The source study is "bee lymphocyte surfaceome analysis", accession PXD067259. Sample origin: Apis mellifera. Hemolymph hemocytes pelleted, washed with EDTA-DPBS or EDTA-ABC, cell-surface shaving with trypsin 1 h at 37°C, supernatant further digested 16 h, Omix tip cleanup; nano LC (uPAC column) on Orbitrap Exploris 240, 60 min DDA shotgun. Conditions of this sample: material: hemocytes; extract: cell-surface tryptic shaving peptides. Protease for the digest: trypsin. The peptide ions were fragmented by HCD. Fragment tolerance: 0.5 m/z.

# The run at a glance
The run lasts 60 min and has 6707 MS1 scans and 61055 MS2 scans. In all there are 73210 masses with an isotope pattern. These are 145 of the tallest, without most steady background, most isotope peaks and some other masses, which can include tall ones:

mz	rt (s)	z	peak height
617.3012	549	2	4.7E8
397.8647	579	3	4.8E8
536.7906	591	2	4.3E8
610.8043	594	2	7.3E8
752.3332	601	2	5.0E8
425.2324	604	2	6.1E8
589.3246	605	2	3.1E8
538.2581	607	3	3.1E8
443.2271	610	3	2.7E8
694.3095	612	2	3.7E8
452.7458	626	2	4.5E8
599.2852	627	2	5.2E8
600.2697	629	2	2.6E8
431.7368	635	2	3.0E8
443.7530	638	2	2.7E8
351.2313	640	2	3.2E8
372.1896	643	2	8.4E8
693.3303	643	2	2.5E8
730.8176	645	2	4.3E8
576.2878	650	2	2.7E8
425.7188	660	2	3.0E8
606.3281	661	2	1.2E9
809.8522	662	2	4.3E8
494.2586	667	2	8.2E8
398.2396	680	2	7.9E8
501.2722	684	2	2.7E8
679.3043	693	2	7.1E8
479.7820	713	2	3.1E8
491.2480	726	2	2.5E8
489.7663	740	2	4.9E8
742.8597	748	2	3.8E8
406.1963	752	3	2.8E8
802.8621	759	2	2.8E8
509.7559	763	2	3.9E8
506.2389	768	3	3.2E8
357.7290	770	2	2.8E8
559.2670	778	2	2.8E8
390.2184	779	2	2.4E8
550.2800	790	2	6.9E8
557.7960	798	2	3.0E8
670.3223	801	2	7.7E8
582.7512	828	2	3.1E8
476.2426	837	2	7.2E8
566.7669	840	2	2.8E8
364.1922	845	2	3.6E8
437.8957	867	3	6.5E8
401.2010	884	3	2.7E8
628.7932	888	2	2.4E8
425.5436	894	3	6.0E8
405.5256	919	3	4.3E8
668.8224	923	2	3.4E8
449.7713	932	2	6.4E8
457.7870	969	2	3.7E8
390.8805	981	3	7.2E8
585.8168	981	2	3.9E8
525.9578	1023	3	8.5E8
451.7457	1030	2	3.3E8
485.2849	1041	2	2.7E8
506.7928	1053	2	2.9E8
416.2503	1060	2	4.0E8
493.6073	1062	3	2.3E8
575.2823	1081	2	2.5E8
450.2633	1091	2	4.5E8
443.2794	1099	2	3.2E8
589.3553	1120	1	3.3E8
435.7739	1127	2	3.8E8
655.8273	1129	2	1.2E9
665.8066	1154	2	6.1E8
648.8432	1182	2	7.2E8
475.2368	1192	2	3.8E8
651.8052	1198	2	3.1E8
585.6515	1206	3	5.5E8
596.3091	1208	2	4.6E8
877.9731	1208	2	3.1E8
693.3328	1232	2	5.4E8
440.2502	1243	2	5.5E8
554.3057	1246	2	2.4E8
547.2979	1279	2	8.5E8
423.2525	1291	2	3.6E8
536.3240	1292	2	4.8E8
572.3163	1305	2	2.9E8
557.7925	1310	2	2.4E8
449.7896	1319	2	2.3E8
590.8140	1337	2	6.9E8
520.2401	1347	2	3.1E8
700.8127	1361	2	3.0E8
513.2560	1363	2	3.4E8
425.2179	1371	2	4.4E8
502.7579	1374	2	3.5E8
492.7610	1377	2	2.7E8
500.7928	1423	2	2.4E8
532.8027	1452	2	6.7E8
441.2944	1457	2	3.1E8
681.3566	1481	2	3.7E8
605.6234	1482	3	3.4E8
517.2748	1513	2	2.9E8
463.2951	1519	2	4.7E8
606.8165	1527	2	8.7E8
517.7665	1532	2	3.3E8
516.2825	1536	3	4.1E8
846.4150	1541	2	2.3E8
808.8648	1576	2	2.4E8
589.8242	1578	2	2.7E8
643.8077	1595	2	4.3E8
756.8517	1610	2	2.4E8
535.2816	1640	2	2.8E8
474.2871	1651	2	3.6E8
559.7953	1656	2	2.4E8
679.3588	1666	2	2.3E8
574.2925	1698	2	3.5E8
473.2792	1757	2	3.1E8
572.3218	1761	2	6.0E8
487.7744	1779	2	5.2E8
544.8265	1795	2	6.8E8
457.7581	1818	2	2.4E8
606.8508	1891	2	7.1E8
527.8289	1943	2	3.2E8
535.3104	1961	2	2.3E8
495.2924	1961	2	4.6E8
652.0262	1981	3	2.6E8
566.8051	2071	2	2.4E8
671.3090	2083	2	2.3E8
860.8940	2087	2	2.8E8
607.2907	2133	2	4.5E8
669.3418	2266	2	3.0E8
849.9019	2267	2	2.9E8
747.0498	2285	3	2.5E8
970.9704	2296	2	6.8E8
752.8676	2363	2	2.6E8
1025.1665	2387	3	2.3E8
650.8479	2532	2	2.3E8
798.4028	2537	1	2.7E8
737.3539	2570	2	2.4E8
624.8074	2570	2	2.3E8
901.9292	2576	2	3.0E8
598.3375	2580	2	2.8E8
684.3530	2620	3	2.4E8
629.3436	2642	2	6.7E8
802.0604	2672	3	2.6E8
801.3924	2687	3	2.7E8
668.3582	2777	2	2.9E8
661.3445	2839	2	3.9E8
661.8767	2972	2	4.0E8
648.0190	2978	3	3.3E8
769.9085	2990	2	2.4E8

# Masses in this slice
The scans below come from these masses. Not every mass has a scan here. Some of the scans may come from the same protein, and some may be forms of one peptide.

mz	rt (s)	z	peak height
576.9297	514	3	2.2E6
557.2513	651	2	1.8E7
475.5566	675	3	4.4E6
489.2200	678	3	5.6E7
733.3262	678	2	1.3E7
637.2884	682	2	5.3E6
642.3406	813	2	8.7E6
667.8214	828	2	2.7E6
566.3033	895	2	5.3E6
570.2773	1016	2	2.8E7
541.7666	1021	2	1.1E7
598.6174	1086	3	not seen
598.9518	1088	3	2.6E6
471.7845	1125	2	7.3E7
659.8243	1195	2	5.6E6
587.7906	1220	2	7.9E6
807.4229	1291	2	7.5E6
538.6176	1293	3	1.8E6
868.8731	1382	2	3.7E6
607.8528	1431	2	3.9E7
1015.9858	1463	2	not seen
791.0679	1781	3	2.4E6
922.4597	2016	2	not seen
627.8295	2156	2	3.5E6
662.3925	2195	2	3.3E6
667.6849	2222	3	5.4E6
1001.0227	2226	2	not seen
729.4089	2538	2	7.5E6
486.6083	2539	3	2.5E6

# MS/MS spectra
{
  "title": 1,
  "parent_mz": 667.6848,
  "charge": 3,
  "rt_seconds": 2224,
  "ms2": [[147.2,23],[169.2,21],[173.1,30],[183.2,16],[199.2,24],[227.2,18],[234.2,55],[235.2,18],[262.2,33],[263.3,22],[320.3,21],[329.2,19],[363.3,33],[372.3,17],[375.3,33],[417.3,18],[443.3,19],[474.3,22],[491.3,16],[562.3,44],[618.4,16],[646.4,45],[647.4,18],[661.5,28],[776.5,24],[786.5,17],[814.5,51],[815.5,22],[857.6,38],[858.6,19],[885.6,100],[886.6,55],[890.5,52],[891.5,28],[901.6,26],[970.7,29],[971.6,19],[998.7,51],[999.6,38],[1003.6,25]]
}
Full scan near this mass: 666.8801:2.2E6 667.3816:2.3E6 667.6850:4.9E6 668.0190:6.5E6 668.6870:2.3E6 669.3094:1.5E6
Putative IDs: {"RPGYTAPAALLNDVAQSEK": "99%"}
From: Splicing factor 3B subunit 1 isoform X1 (551331, A0A7M7R997)
Fragment annotation: y(1) (147.2), y(3) (363.3), b(7)++ (372.3), b(9)++ (443.3), b(4) (474.3), y(4) (491.3), y(5) (562.3), a(6) (618.4), b(6) (646.4), b(6) 13C (647.4), y(6) (661.5), y(7) (776.5), a(8) (786.5), b(8) (814.5), b(8) 13C (815.5), b(9) (885.6), b(9) 13C (886.6), y(8) (890.5), y(8) 13C (891.5), b(10) (998.7), b(10) 13C (999.6), y(9) (1003.6)

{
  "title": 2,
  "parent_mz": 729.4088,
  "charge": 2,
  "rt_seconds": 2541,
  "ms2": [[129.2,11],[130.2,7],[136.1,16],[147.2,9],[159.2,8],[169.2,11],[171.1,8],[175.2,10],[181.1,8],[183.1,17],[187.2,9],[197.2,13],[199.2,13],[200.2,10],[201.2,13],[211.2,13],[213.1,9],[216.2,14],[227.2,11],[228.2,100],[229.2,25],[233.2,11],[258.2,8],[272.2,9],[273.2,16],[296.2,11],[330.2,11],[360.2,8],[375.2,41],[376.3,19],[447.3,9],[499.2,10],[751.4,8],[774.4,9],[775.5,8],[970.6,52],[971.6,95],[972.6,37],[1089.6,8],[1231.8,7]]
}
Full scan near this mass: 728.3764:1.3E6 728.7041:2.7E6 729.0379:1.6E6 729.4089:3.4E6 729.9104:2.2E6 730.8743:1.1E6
Putative IDs: {"LNFIPVVVEQSGR": "99%"}
From: ATP-dependent Clp protease proteolytic subunit (409011, A0A7M7GSV3)
Fragment annotation: y(1) (175.2), b(2)-NH3 (211.2), b(2) (228.2), b(3) (375.2), y(4) (447.3), y(7) (774.4), y(9) (970.6)

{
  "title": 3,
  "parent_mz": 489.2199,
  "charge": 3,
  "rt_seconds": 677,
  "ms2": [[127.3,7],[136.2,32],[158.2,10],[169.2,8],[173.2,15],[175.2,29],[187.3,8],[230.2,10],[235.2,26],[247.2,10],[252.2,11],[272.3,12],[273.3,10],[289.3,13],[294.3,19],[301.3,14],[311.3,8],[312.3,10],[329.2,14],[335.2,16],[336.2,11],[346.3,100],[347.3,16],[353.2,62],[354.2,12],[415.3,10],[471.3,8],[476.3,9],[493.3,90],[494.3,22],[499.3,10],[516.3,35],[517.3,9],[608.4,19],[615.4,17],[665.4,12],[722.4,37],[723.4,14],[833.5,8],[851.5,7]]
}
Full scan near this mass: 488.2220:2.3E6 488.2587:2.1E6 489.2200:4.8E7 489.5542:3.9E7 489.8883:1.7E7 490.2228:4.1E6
Putative IDs: {"TNHYVEGGDFGNR": "99%"}
From: Large ribosomal subunit protein uL30 (107964351, A0A7M7IKY1)
Fragment annotation: imm Y (136.2), y(1) (175.2), y(4)++ (247.2), y(2)-NH3 (272.3), y(2) (289.3), y(3)-NH3 (329.2), b(3)-H2O (335.2), y(3) (346.3), b(3) (353.2), b(3) 13C (354.2), y(4) (493.3), y(4) 13C (494.3), b(4)-NH3 (499.3), b(4) (516.3), b(4) 13C (517.3), y(5) (608.4), b(5) (615.4), y(6) (665.4), y(7) (722.4), y(7) 13C (723.4), y(8)-H2O (833.5), y(8) (851.5)

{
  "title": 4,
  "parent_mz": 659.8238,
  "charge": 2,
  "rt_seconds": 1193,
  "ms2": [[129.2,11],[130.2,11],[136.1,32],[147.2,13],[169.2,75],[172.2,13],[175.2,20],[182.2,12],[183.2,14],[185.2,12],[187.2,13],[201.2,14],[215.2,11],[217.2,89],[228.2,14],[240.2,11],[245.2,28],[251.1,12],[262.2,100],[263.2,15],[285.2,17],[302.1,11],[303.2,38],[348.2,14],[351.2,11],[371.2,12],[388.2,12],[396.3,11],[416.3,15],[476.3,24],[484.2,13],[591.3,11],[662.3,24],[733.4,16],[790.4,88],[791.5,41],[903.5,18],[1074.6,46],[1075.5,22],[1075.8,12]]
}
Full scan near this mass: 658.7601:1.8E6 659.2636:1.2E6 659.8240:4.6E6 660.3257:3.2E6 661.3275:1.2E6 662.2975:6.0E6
Putative IDs: {"IMGNLGAADVDSR": "99%"}
From: Splicing factor 3B subunit 1 isoform X1 (551331, A0A7M7R997)
Fragment annotation: y(1) (175.2), a(2) (217.2), b(2) (245.2), y(2) (262.2), b(3)-NH3 (285.2), b(3) (302.1), a(4) (388.2), b(4) (416.3), y(4) (476.3), y(5) (591.3), y(6) (662.3), y(7) (733.4), y(8) (790.4), y(8) 13C (791.5), y(9) (903.5), y(11) (1074.6), y(11) 13C (1075.5)

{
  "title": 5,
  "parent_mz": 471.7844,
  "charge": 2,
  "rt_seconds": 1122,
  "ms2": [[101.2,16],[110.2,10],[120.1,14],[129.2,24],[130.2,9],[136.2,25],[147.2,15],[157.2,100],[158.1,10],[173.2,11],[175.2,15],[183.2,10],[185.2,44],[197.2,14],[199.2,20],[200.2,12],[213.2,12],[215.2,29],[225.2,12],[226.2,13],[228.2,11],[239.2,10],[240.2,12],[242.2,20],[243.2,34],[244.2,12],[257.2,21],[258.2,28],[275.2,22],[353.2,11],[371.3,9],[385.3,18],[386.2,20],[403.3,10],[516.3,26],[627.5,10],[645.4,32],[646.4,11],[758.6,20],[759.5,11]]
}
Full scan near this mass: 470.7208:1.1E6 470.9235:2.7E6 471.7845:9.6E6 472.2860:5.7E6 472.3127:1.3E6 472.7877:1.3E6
Putative IDs: {"ALIELQQK": "95%"}
From: 40S ribosomal protein S25 (724369, A0A7M7GSS0)
Fragment annotation: y(1) (147.2), a(2) (157.2), b(2) (185.2), y(2)-H2O (257.2), y(2)-NH3 (258.2), y(2) (275.2), y(3)-H2O (385.3), y(3)-NH3 (386.2), y(3) (403.3), y(4) (516.3), y(5) (645.4), y(5) 13C (646.4), y(6) (758.6), y(6) 13C (759.5)

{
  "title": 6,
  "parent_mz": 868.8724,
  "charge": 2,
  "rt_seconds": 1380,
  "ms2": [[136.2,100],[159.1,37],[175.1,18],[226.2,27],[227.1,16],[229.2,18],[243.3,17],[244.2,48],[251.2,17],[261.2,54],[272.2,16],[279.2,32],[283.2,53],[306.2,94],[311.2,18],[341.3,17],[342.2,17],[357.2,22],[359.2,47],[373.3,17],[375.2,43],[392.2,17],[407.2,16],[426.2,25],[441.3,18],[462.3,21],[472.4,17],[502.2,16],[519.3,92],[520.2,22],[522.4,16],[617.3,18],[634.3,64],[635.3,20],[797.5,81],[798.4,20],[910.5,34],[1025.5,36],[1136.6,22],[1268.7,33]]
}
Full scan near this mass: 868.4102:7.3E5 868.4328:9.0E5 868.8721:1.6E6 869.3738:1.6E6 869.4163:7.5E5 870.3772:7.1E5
Putative IDs: {"TGFYDQDIYDGSNNK": "99%"}
From: Splicing factor 3B subunit 1 isoform X1 (551331, A0A7M7R997)
Fragment annotation: imm Y (136.2), b(2) (159.1), y(2)-H2O (243.3), y(2)-NH3 (244.2), y(2) (261.2), b(3) (306.2), y(3)-H2O (357.2), y(3) (375.2), a(4) (441.3), y(4) (462.3), y(5)-NH3 (502.2), y(5) (519.3), y(5) 13C (520.2), y(6)-NH3 (617.3), y(6) (634.3), y(6) 13C (635.3), y(7) (797.5), y(7) 13C (798.4), y(8) (910.5), y(9) (1025.5), y(10)-NH3 (1136.6), y(11) (1268.7)

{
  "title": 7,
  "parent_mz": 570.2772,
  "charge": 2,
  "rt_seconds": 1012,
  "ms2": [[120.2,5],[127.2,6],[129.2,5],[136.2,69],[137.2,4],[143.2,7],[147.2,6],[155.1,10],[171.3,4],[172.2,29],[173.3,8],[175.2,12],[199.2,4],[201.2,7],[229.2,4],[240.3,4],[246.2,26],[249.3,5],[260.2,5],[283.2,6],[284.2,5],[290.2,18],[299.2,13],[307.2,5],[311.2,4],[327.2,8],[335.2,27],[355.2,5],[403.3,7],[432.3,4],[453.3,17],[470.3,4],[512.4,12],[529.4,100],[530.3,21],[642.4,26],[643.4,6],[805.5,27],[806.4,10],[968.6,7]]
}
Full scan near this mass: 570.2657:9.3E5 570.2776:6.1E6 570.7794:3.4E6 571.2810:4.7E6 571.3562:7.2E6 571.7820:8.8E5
Putative IDs: {"GNYYIPGEAR": "99%"}
From: Large ribosomal subunit protein uL30 (107964351, A0A7M7IKY1)
Fragment annotation: imm Y (136.2), b(2)-NH3 (155.1), b(2) (172.2), y(1) (175.2), y(2)-NH3 (229.2), y(2) (246.2), a(3) (307.2), b(3) (335.2), y(7)++ (403.3), y(4) (432.3), a(4) (470.3), y(5)-NH3 (512.4), y(5) (529.4), y(5) 13C (530.3), y(6) (642.4), y(6) 13C (643.4), y(7) (805.5), y(7) 13C (806.4), y(8) (968.6)

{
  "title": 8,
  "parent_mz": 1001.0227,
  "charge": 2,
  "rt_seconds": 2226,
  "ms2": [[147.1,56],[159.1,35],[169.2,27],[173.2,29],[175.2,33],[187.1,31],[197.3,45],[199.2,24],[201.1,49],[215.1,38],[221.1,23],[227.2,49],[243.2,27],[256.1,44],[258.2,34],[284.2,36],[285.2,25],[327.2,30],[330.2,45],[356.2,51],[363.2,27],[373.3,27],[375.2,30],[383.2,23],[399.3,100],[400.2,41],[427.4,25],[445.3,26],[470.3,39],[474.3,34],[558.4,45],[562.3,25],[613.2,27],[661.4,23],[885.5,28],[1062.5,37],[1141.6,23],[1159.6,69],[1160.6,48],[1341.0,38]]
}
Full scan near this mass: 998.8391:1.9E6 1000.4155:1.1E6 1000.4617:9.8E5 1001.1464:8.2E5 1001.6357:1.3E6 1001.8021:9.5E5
The same neutral mass as scan 1, at another charge and at about the same time. Shared peaks include scan 1's b(4), b(9), y(1), y(3), y(5) and y(6).
Putative IDs: {"RPGYTAPAALLNDVAQSEK": "90%"}
From: Splicing factor 3B subunit 1 isoform X1 (551331, A0A7M7R997)
Fragment annotation: y(1) (147.1), y(3) (363.2), b(4) (474.3), b(5)-NH3 (558.4), y(5) (562.3), y(6) (661.4), b(9) (885.5), b(13) (1341.0)

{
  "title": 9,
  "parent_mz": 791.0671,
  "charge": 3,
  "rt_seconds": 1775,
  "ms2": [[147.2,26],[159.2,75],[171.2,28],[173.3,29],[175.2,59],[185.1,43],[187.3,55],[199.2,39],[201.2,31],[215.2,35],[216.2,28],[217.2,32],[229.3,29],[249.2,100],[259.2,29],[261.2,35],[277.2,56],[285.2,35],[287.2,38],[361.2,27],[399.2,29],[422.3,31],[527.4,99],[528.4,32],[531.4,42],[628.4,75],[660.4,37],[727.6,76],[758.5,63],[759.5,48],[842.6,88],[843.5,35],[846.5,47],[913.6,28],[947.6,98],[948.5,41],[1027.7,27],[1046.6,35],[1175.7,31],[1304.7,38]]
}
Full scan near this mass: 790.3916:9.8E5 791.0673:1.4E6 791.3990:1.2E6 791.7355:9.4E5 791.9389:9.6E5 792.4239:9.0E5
Putative IDs: {"KPTGTTATPTSWDNADVTPAAIR": "90%"}
From: Splicing factor 3B subunit 1 isoform X1 (551331, A0A7M7R997)
Fragment annotation: imm W (159.2), y(1) (175.2), y(5) (527.4), y(5) 13C (528.4), y(6) (628.4), y(7) (727.6), b(8) (758.5), y(8) (842.6), y(8) 13C (843.5), y(9) (913.6), y(10) (1027.7)

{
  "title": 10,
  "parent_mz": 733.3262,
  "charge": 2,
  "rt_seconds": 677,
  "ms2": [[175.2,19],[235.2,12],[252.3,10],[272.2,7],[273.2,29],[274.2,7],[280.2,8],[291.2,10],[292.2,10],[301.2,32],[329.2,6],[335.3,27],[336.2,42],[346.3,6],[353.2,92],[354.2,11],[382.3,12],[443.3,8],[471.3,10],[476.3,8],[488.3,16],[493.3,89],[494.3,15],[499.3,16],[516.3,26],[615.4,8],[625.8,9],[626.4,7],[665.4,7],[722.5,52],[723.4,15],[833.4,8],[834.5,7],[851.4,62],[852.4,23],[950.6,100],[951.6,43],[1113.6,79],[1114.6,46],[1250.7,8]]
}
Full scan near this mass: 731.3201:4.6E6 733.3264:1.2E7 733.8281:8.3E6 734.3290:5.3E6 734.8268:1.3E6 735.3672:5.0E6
Same neutral mass as scan 3, in a different charge state and at about the same time. The peaks in common include scan 3's b(4), b(5), y(1), y(3), y(4), y(6), y(7) and y(8).
Putative IDs: {"TNHYVEGGDFGNR": "99%"}
From: Large ribosomal subunit protein uL30 (107964351, A0A7M7IKY1)
Fragment annotation: y(1) (175.2), y(2)-NH3 (272.2), y(3)-NH3 (329.2), b(3)-H2O (335.3), b(3)-NH3 (336.2), y(3) (346.3), b(3) (353.2), b(3) 13C (354.2), y(4)-NH3 (476.3), a(4) (488.3), y(4) (493.3), y(4) 13C (494.3), b(4)-NH3 (499.3), b(4) (516.3), b(5) (615.4), y(11)++ (625.8), y(6) (665.4), y(7) (722.5), y(7) 13C (723.4), y(8)-H2O (833.4), y(8) (851.4), y(8) 13C (852.4), y(9) (950.6), y(9) 13C (951.6), y(10) (1113.6), y(10) 13C (1114.6), y(11) (1250.7)

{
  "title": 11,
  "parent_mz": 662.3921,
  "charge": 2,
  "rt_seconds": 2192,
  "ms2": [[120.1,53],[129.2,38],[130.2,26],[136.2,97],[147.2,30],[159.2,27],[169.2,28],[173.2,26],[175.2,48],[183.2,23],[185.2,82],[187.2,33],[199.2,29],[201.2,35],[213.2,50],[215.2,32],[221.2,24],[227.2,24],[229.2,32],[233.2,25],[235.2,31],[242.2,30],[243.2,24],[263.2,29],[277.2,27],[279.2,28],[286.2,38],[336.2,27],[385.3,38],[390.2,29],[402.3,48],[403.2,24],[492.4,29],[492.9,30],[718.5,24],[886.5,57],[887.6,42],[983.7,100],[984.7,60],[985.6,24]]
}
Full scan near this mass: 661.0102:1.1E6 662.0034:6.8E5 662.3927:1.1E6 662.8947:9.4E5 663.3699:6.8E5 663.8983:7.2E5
Putative IDs: {"VLQPPAGYIPIR": "90%"}
From: Splicing factor 3B subunit 1 isoform X1 (551331, A0A7M7R997)
Fragment annotation: imm Y (136.2), y(1) (175.2), a(2) (185.2), b(2) (213.2), y(3) (385.3), y(9)++ (492.4), y(6) (718.5), y(8) (886.5), y(9) (983.7), y(9) 13C (984.7)

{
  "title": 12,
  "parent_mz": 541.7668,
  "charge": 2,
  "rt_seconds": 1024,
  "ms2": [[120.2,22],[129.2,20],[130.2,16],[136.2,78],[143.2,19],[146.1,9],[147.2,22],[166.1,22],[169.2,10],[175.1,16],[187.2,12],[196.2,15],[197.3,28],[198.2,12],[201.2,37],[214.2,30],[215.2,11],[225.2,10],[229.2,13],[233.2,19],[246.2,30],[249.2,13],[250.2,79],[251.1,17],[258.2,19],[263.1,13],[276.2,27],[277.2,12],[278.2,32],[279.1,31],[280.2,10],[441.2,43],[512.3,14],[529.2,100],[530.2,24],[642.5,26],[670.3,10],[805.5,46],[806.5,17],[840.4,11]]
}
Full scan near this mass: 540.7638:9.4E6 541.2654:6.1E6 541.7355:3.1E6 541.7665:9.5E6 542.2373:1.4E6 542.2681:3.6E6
Relative to scan 7, the neutral mass is about 57.02 Da lighter. Recurring here: scan 7's y(1), y(2), y(5), y(6) and y(7). Moved by the same mass: scan 7's b(3) to 278.2 (b(2) here).
Putative IDs: {"NYYIPGEAR": "99%"}
From: Large ribosomal subunit protein uL30 (107964351, A0A7M7IKY1)
Fragment annotation: imm Y (136.2), y(1) (175.1), y(2)-NH3 (229.2), y(2) (246.2), a(2) (250.2), b(2) (278.2), b(3) (441.2), y(5)-NH3 (512.3), y(5) (529.2), y(5) 13C (530.2), y(6) (642.5), y(7) (805.5), y(7) 13C (806.5)

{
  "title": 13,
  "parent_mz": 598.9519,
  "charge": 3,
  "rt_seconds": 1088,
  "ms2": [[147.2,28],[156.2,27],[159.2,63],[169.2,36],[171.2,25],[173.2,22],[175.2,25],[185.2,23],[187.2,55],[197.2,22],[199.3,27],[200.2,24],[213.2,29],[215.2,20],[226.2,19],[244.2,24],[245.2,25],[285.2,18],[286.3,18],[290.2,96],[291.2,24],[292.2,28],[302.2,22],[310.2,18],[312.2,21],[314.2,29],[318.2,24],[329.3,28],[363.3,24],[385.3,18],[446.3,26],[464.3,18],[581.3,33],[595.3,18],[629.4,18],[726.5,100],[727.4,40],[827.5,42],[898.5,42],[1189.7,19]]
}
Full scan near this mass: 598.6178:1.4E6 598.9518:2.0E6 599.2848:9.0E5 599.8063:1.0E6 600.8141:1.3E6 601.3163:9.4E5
Putative IDs: {"MWDATPGHATPGAATPGR at M+1": "99%"}
From: Splicing factor 3B subunit 1 isoform X1 (551331, A0A7M7R997)
Fragment annotation: imm W (159.2), y(1) (175.2), y(2)-NH3 (215.2), a(2) (290.2), y(3)-NH3 (312.2), b(2) (318.2), y(3) (329.3), y(13)++ (595.3), y(7) (629.4), y(8) (726.5), y(8) 13C (727.4), y(9) (827.5), y(10) (898.5), y(13) (1189.7)

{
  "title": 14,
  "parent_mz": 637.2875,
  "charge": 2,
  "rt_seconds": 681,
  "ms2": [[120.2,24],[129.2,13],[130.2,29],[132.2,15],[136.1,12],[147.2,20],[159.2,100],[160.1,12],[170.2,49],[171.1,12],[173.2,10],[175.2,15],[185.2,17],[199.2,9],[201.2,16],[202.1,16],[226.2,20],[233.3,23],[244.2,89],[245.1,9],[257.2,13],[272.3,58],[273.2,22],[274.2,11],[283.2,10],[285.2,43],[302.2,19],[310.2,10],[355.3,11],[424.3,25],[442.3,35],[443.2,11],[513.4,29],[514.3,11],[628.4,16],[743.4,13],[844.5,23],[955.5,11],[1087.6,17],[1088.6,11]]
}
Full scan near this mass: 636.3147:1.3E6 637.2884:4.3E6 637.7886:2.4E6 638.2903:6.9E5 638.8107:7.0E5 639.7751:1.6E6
Putative IDs: {"WDQTDDAPTPK": "99%"}
From: Splicing factor 3B subunit 1 isoform X1 (551331, A0A7M7R997)
Fragment annotation: y(1)-H2O (129.2), y(1)-NH3 (130.2), y(1) (147.2), y(2)-H2O (226.2), y(2) (244.2), y(5)++ (257.2), b(2) (302.2), y(4)-H2O (424.3), y(4) (442.3), y(4) 13C (443.2), y(5) (513.4), y(7) (743.4), y(8) (844.5), y(9)-NH3 (955.5), y(10) (1087.6), y(10) 13C (1088.6)

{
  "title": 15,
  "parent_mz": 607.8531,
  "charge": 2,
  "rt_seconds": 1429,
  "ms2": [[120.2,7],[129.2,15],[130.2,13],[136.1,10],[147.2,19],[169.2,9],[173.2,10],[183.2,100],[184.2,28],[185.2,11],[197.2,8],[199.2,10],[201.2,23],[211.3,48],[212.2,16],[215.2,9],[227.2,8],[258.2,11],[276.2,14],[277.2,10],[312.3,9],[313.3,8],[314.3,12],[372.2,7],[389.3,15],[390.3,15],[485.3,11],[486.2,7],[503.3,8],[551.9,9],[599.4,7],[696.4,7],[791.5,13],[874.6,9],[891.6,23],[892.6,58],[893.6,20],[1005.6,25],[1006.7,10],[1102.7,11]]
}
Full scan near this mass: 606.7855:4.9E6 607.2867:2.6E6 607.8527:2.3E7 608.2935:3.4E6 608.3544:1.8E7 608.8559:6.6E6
Putative IDs: {"IPITSNSIIEK": "99%"}
From: Large ribosomal subunit protein uL30 (107964351, A0A7M7IKY1)
Fragment annotation: y(1)-H2O (129.2), y(1) (147.2), a(2) (183.2), b(2) (211.3), y(2)-H2O (258.2), y(2) (276.2), y(3)-NH3 (372.2), y(3) (389.3), y(4)-NH3 (485.3), b(7)-NH3 (696.4), y(8)-NH3 (874.6), y(8) (891.6)

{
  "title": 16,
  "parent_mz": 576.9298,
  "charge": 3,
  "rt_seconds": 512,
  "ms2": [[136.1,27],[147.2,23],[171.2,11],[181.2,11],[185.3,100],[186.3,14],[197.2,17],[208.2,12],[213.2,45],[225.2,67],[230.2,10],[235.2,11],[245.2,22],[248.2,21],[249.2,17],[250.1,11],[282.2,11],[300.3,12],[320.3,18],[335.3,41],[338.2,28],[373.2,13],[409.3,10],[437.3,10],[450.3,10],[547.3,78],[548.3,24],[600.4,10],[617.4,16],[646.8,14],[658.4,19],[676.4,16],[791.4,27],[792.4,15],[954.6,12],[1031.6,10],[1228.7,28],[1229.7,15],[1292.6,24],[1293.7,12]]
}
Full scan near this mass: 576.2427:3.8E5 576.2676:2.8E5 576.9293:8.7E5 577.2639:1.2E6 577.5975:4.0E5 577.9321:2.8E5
Putative IDs: {"VLSHPM(+15.99)QEDEPDSTK": "99%"}
From: ATP-dependent Clp protease proteolytic subunit (409011, A0A7M7GSV3)
Fragment annotation: y(1) (147.2), a(2) (185.3), b(2) (213.2), y(2)-H2O (230.2), y(2) (248.2), b(3)-H2O (282.2), b(3) (300.3), y(3) (335.3), a(4) (409.3), b(4) (437.3), y(4) (450.3), y(5) (547.3), y(5) 13C (548.3), y(11)++ (646.8), y(6)-H2O (658.4), y(6) (676.4), y(7) (791.4), y(7) 13C (792.4), y(11) (1292.6), y(11) 13C (1293.7)

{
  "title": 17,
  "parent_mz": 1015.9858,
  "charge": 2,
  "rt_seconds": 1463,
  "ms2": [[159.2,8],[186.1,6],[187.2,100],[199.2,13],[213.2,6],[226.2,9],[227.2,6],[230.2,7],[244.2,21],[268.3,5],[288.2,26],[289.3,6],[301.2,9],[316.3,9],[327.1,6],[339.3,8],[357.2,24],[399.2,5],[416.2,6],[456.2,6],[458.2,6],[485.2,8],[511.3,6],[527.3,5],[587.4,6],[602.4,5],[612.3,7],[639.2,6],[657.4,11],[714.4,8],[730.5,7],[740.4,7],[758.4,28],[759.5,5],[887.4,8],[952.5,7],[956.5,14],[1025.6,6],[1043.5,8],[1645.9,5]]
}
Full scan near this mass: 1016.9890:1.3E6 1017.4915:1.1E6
Relative to scan 9, the neutral mass is about 340.22 Da lighter. Shared peaks include scan 9's b(8). Moved by the same mass: that scan's y(5) to 187.2 (y(2) here), y(6) to 288.2 (y(3) here).
Putative IDs: {"KPTGTTATPTSWDNADVTPA": "90%"}
From: Splicing factor 3B subunit 1 isoform X1 (551331, A0A7M7R997)
Fragment annotation: imm W (159.2), y(2) (187.2), b(2) (226.2), y(3) (288.2), b(3) (327.1), b(7) (657.4), a(8) (730.5), b(8)-H2O (740.4), b(8) (758.4), b(8) 13C (759.5), b(10) (956.5), b(11)-H2O (1025.6), b(11) (1043.5)

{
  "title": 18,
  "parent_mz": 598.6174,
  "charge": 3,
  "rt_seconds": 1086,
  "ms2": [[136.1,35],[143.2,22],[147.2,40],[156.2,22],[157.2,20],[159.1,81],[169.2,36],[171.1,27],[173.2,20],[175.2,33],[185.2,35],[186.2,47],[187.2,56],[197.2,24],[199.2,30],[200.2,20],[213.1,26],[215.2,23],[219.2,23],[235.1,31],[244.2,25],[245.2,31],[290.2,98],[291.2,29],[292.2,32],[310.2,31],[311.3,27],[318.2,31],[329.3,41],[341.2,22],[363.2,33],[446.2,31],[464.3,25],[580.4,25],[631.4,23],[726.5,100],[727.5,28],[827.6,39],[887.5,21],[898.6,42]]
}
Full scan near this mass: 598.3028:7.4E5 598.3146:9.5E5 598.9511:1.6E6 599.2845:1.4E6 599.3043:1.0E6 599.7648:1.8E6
Putative IDs: {"MWDATPGHATPGAATPGR": "90%"}
From: Splicing factor 3B subunit 1 isoform X1 (551331, A0A7M7R997)
Fragment annotation: imm W (159.1), y(1) (175.2), y(2)-NH3 (215.2), a(2) (290.2), b(2) (318.2), y(3) (329.3), y(8) (726.5), y(8) 13C (727.5), y(9) (827.6), y(10) (898.6)

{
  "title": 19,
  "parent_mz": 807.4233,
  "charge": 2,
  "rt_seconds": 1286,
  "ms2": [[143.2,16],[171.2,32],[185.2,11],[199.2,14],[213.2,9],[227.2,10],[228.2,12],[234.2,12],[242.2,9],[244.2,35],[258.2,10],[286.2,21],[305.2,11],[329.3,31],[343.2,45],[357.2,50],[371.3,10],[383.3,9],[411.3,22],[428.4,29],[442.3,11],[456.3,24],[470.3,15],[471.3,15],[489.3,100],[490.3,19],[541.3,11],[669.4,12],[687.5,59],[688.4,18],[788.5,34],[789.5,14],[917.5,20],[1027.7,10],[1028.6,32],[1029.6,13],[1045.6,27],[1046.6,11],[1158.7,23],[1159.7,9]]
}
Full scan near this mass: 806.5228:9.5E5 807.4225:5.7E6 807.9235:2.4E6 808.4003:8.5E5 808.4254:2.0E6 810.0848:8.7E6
Putative IDs: {"VAGDLIQETPTPSASK": "99%"}
From: Splicing factor 3B subunit 1 isoform X1 (551331, A0A7M7R997)
Fragment annotation: a(2) (143.2), b(2) (171.2), b(3) (228.2), y(2) (234.2), y(3) (305.2), b(4) (343.2), a(5) (428.4), b(5) (456.3), y(5) (489.3), y(5) 13C (490.3), a(6) (541.3), a(7) or y(7)-H2O (669.4), y(7) (687.5), y(7) 13C (688.4), y(8) (788.5), y(8) 13C (789.5), y(9) (917.5), y(10)-H2O (1027.7), y(10)-NH3 (1028.6), y(10)-NH3 13C (1029.6), y(10) (1045.6), y(10) 13C (1046.6), y(11) (1158.7), y(11) 13C (1159.7)

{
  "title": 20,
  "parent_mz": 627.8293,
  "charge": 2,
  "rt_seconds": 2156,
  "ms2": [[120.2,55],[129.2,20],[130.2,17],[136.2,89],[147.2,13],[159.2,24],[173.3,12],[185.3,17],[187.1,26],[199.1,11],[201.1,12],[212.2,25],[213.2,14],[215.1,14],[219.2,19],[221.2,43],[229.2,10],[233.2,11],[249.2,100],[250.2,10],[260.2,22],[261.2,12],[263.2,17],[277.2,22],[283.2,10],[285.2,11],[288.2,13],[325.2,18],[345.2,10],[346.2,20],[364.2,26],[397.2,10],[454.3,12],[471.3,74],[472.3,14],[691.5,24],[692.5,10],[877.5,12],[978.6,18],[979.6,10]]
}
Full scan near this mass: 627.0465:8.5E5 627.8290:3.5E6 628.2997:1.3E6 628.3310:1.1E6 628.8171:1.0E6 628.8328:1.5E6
Putative IDs: {"YITWGYPNLK": "99%"}
From: Large ribosomal subunit protein uL30 (107964351, A0A7M7IKY1)
Fragment annotation: y(1)-H2O (129.2), y(1) (147.2), imm W (159.2), a(2) (249.2), y(2) (260.2), b(2) (277.2), y(6)++ (346.2), y(4)-NH3 (454.3), y(4) (471.3), y(4) 13C (472.3), y(6) (691.5), y(6) 13C (692.5), y(7) (877.5), y(8) (978.6), y(8) 13C (979.6)

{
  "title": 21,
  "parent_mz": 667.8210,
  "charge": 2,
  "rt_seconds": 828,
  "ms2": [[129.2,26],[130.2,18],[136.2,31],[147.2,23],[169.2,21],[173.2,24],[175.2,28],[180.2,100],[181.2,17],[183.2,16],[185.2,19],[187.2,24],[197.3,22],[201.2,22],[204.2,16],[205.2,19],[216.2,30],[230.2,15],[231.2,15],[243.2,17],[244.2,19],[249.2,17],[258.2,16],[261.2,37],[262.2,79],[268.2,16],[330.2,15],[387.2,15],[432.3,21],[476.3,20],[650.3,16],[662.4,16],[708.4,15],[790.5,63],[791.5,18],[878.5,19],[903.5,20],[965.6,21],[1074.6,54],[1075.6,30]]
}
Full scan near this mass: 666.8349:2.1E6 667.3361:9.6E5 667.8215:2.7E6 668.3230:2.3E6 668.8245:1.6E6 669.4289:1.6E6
Against scan 4, this peptide measures about 15.99 Da heavier. Shared peaks include scan 4's y(1), y(2), y(4), y(6), y(8), y(9) and y(11). Moved by the same mass: scan 4's b(2) to 261.2, b(4) to 432.3.
Putative IDs: {"IM(+15.99)GNLGAADVDSR": "99%"}
From: Splicing factor 3B subunit 1 isoform X1 (551331, A0A7M7R997)
Fragment annotation: y(1) (175.2), b(2)-H2O (243.2), y(2)-H2O or b(2)-NH3 (244.2), b(2) (261.2), y(2) (262.2), b(4) (432.3), y(4) (476.3), y(6) (662.4), y(8) (790.5), y(8) 13C (791.5), y(9) (903.5), y(11) (1074.6), y(11) 13C (1075.6)

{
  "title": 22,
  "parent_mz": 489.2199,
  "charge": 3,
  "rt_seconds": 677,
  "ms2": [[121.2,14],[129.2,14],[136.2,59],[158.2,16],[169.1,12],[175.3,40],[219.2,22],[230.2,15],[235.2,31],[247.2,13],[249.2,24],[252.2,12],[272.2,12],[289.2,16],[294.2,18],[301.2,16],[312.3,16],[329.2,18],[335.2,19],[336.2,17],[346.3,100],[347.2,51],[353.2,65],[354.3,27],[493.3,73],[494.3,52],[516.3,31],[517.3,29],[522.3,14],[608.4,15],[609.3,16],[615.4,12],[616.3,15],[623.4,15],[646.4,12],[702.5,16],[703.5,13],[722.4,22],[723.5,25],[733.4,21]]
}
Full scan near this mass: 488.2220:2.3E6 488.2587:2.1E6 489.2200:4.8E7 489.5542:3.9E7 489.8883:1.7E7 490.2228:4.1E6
Same precursor as scan 3 and at about the same time. The peaks in common include scan 3's b(5), y(1), y(2), y(3), y(4), y(4)++, y(5) and y(7).
Putative IDs: {"TNHYVEGGDFGNR": "99%"}
From: Large ribosomal subunit protein uL30 (107964351, A0A7M7IKY1)
Fragment annotation: imm Y (136.2), y(1)-NH3 (158.2), y(1) (175.3), y(4)++ (247.2), y(2)-NH3 (272.2), y(2) (289.2), y(3)-NH3 (329.2), b(3)-H2O (335.2), y(3) (346.3), b(3) (353.2), y(4) (493.3), b(4) (516.3), y(5) (608.4), b(5) (615.4), b(12)++ (646.4), y(7) (722.4)

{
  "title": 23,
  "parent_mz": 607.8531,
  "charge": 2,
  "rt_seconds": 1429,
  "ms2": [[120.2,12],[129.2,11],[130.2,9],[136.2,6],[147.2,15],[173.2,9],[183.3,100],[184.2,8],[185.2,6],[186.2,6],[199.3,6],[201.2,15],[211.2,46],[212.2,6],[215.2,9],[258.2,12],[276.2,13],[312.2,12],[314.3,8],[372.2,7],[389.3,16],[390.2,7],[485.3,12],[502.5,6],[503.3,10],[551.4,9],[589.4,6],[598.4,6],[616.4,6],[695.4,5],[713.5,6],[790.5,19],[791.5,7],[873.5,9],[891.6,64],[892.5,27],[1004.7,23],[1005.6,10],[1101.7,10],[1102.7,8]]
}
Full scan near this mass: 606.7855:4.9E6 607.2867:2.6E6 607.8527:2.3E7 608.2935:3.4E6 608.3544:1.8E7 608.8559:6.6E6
The same precursor as scan 15 and at about the same time. Recurring here: scan 15's b(2), y(1), y(2), y(3) and y(8).
Putative IDs: {"IPITSNSIIEK": "99%"}
From: Large ribosomal subunit protein uL30 (107964351, A0A7M7IKY1)
Fragment annotation: y(1)-H2O (129.2), y(1) (147.2), a(2) (183.3), b(2) (211.2), y(2)-H2O (258.2), y(2) (276.2), y(3)-NH3 (372.2), y(3) (389.3), y(4)-NH3 (485.3), y(4) (502.5), y(10)++ (551.4), y(5) (589.4), a(6) (598.4), b(7)-H2O (695.4), b(7) (713.5), y(7) (790.5), y(7) 13C (791.5), y(8)-H2O (873.5), y(8) (891.6), y(8) 13C (892.5), y(9) (1004.7), y(9) 13C (1005.6), y(10) (1101.7), y(10) 13C (1102.7)

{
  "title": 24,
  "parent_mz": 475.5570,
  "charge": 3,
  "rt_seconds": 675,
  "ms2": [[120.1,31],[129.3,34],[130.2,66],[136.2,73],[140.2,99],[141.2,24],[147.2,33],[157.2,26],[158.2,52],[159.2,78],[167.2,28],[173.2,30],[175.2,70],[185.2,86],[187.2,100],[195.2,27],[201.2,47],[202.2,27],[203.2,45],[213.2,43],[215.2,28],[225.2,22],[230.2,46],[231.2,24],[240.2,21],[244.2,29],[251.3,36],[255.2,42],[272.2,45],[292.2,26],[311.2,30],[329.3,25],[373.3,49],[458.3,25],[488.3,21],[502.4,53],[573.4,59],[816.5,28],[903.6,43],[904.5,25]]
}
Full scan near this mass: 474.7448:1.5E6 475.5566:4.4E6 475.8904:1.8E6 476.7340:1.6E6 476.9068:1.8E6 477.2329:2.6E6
Putative IDs: {"ETPGHSGWAETPR": "99%"}
From: Splicing factor 3B subunit 1 isoform X1 (551331, A0A7M7R997)
Fragment annotation: y(1)-H2O (157.2), imm W (159.2), y(1) (175.2), y(3)++ (187.2), a(2) (203.2), b(2)-H2O (213.2), y(2) (272.2), b(3)-NH3 (311.2), y(3) (373.3), y(4) (502.4), y(5) (573.4), y(7) (816.5), y(8) (903.6), y(8) 13C (904.5)

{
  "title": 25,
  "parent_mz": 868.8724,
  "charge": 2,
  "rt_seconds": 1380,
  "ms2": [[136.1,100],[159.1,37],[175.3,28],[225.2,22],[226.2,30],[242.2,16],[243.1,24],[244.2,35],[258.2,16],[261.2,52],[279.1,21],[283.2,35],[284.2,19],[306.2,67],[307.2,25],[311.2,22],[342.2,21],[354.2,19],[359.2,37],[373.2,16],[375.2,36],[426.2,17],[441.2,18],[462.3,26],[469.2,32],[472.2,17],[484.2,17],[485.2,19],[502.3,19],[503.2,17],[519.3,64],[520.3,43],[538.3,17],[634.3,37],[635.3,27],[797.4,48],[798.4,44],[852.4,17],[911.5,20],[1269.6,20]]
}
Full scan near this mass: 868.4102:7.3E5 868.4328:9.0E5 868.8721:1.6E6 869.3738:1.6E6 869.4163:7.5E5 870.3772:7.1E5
Same precursor as scan 6 and at about the same time. The peaks in common include that scan's b(2), b(3), y(2), y(3), y(4), y(5), y(6) and y(7).
Putative IDs: {"TGFYDQDIYDGSNNK": "99%"}
From: Splicing factor 3B subunit 1 isoform X1 (551331, A0A7M7R997)
Fragment annotation: imm Y (136.1), b(2) (159.1), y(2)-H2O (243.1), y(2)-NH3 (244.2), y(2) (261.2), b(3) (306.2), y(3) (375.2), a(4) (441.2), y(4) (462.3), b(4) (469.2), y(5)-NH3 (502.3), y(5) (519.3), y(6) (634.3), y(7) (797.4)

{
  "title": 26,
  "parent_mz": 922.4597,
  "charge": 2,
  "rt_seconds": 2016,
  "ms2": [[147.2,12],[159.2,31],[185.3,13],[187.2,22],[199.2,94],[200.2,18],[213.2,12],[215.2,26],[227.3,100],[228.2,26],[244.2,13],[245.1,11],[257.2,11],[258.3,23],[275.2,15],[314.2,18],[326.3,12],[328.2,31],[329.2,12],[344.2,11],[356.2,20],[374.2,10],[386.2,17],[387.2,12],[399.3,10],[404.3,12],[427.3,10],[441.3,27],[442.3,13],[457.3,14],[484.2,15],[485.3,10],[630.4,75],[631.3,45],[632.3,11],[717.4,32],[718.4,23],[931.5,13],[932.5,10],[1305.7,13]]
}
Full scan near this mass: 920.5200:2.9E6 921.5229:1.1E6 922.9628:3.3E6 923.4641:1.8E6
Putative IDs: {"LLVDVDEETLSPEEQK": "99%"}
From: Splicing factor 3B subunit 1 isoform X1 (551331, A0A7M7R997)
Fragment annotation: y(1) (147.2), a(2) (199.2), b(2) (227.3), y(2)-H2O (257.2), y(2)-NH3 (258.3), y(2) (275.2), b(3) (326.3), y(3)-H2O (386.2), y(3) (404.3), b(4) (441.3), y(5) (630.4), y(6) (717.4), y(8) (931.5)

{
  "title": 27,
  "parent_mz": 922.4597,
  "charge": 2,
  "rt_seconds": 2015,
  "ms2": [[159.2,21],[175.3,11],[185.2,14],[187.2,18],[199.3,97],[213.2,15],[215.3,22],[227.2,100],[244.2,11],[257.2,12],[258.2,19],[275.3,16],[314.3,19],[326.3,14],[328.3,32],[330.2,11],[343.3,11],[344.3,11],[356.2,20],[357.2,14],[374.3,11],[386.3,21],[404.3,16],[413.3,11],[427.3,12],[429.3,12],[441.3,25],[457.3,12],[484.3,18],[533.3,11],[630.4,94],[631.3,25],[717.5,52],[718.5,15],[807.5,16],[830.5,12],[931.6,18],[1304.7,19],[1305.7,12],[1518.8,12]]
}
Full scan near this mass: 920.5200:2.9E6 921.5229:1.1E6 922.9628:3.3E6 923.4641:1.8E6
Same precursor as scan 26 and at about the same time. Shared peaks include scan 26's b(2), b(3), b(4), y(2), y(3), y(5), y(6) and y(8).
Putative IDs: {"LLVDVDEETLSPEEQK": "99%"}
From: Splicing factor 3B subunit 1 isoform X1 (551331, A0A7M7R997)
Fragment annotation: a(2) (199.3), b(2) (227.2), y(2)-H2O (257.2), y(2)-NH3 (258.2), y(2) (275.3), b(3) (326.3), y(3)-H2O (386.3), y(3) (404.3), a(4) (413.3), b(4) (441.3), y(4) (533.3), y(5) (630.4), y(5) 13C (631.3), y(6) (717.5), y(6) 13C (718.5), y(7) (830.5), y(8) (931.6), y(11) (1304.7), y(11) 13C (1305.7), y(13) (1518.8)

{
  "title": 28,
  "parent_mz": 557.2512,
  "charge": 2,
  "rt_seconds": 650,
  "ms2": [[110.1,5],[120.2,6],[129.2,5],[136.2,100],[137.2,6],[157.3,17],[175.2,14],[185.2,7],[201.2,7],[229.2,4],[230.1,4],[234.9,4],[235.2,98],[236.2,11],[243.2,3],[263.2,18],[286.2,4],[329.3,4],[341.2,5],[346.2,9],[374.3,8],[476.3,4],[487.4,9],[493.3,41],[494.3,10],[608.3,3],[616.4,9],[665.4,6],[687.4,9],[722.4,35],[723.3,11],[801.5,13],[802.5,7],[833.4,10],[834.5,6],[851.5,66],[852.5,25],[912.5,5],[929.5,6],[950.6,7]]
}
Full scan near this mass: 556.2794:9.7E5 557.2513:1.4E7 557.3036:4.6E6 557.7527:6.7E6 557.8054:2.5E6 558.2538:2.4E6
Against scan 10, the neutral mass is about 352.15 Da lighter. The peaks in common include scan 10's y(1), y(3), y(4), y(6), y(7), y(8) and y(9). Shifted by that mass: scan 10's b(5) to 263.2 (b(2) here).
Putative IDs: {"YVEGGDFGNR": "99%"}
From: Large ribosomal subunit protein uL30 (107964351, A0A7M7IKY1)
Fragment annotation: imm F (120.2), y(1)-H2O (157.3), y(1) (175.2), a(2) (235.2), b(2) (263.2), y(3)-NH3 (329.3), y(3) (346.2), b(3)-H2O (374.3), y(4)-NH3 (476.3), y(4) (493.3), y(4) 13C (494.3), y(5) (608.3), y(6) (665.4), y(7) (722.4), y(7) 13C (723.3), y(8)-H2O (833.4), y(8) (851.5), y(8) 13C (852.5), y(9) (950.6)

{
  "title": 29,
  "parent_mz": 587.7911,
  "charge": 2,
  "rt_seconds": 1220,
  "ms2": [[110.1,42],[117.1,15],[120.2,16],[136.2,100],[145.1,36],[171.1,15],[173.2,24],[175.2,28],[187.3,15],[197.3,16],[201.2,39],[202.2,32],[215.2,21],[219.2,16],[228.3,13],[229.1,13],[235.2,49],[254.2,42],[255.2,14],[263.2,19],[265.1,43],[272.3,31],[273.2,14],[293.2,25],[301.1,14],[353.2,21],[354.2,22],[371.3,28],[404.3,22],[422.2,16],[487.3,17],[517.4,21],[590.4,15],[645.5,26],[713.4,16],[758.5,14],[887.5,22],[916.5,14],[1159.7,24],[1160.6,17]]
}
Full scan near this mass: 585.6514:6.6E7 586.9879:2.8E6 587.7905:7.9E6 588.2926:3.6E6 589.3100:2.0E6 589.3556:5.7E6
Putative IDs: no reliable match

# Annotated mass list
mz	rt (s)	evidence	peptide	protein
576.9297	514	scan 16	VLSHPM(+15.99)QEDEPDSTK	ATP-dependent Clp protease proteolytic subunit (A0A7M7GSV3)
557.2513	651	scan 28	YVEGGDFGNR	Large ribosomal subunit protein uL30 (A0A7M7IKY1)
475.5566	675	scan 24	ETPGHSGWAETPR	Splicing factor 3B subunit 1 isoform X1 (A0A7M7R997)
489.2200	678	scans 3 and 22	TNHYVEGGDFGNR	Large ribosomal subunit protein uL30 (A0A7M7IKY1)
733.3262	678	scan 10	TNHYVEGGDFGNR	Large ribosomal subunit protein uL30 (A0A7M7IKY1)
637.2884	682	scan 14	WDQTDDAPTPK	Splicing factor 3B subunit 1 isoform X1 (A0A7M7R997)
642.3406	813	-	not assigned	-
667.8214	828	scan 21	IM(+15.99)GNLGAADVDSR	Splicing factor 3B subunit 1 isoform X1 (A0A7M7R997)
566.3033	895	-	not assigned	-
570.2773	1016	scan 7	GNYYIPGEAR	Large ribosomal subunit protein uL30 (A0A7M7IKY1)
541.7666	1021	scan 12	NYYIPGEAR	Large ribosomal subunit protein uL30 (A0A7M7IKY1)
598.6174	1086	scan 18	MWDATPGHATPGAATPGR	Splicing factor 3B subunit 1 isoform X1 (A0A7M7R997)
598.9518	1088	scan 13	MWDATPGHATPGAATPGR at M+1	Splicing factor 3B subunit 1 isoform X1 (A0A7M7R997)
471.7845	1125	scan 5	ALIELQQK	40S ribosomal protein S25 (A0A7M7GSS0)
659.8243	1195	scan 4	IMGNLGAADVDSR	Splicing factor 3B subunit 1 isoform X1 (A0A7M7R997)
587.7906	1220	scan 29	not assigned	-
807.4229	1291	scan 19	VAGDLIQETPTPSASK	Splicing factor 3B subunit 1 isoform X1 (A0A7M7R997)
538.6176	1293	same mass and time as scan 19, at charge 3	VAGDLIQETPTPSASK	Splicing factor 3B subunit 1 isoform X1 (A0A7M7R997)
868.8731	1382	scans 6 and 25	TGFYDQDIYDGSNNK	Splicing factor 3B subunit 1 isoform X1 (A0A7M7R997)
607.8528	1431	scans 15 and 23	IPITSNSIIEK	Large ribosomal subunit protein uL30 (A0A7M7IKY1)
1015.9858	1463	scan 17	KPTGTTATPTSWDNADVTPA	Splicing factor 3B subunit 1 isoform X1 (A0A7M7R997)
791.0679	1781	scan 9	KPTGTTATPTSWDNADVTPAAIR	Splicing factor 3B subunit 1 isoform X1 (A0A7M7R997)
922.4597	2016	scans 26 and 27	LLVDVDEETLSPEEQK	Splicing factor 3B subunit 1 isoform X1 (A0A7M7R997)
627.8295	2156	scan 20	YITWGYPNLK	Large ribosomal subunit protein uL30 (A0A7M7IKY1)
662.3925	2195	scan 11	VLQPPAGYIPIR	Splicing factor 3B subunit 1 isoform X1 (A0A7M7R997)
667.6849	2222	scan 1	RPGYTAPAALLNDVAQSEK	Splicing factor 3B subunit 1 isoform X1 (A0A7M7R997)
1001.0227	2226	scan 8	RPGYTAPAALLNDVAQSEK	Splicing factor 3B subunit 1 isoform X1 (A0A7M7R997)
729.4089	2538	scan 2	LNFIPVVVEQSGR	ATP-dependent Clp protease proteolytic subunit (A0A7M7GSV3)
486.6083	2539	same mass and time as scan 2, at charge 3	LNFIPVVVEQSGR	ATP-dependent Clp protease proteolytic subunit (A0A7M7GSV3)

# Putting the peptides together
- Scans 1, 4, 6, 8, 9, 11, 13, 14, 17, 18, 19, 21, 24, 25, 26 and 27: 11 peptides of Splicing factor 3B subunit 1 isoform X1 (551331, A0A7M7R997). These scans cover residues 40-54, 83-101, 197-230, 254-271, 296-308, 312-327, 424-435, 489-504 and 886-898 of its 1315 residues.
- Scans 2 and 16: 2 peptides of ATP-dependent Clp protease proteolytic subunit (409011, A0A7M7GSV3). These scans cover residues 23-35 and 211-225 of its 237 residues.
- Scans 3, 7, 10, 12, 15, 20, 22, 23 and 28: 6 peptides of Large ribosomal subunit protein uL30 (107964351, A0A7M7IKY1). These scans cover residues 92-101, 152-161, 180-190 and 237-249 of its 261 residues.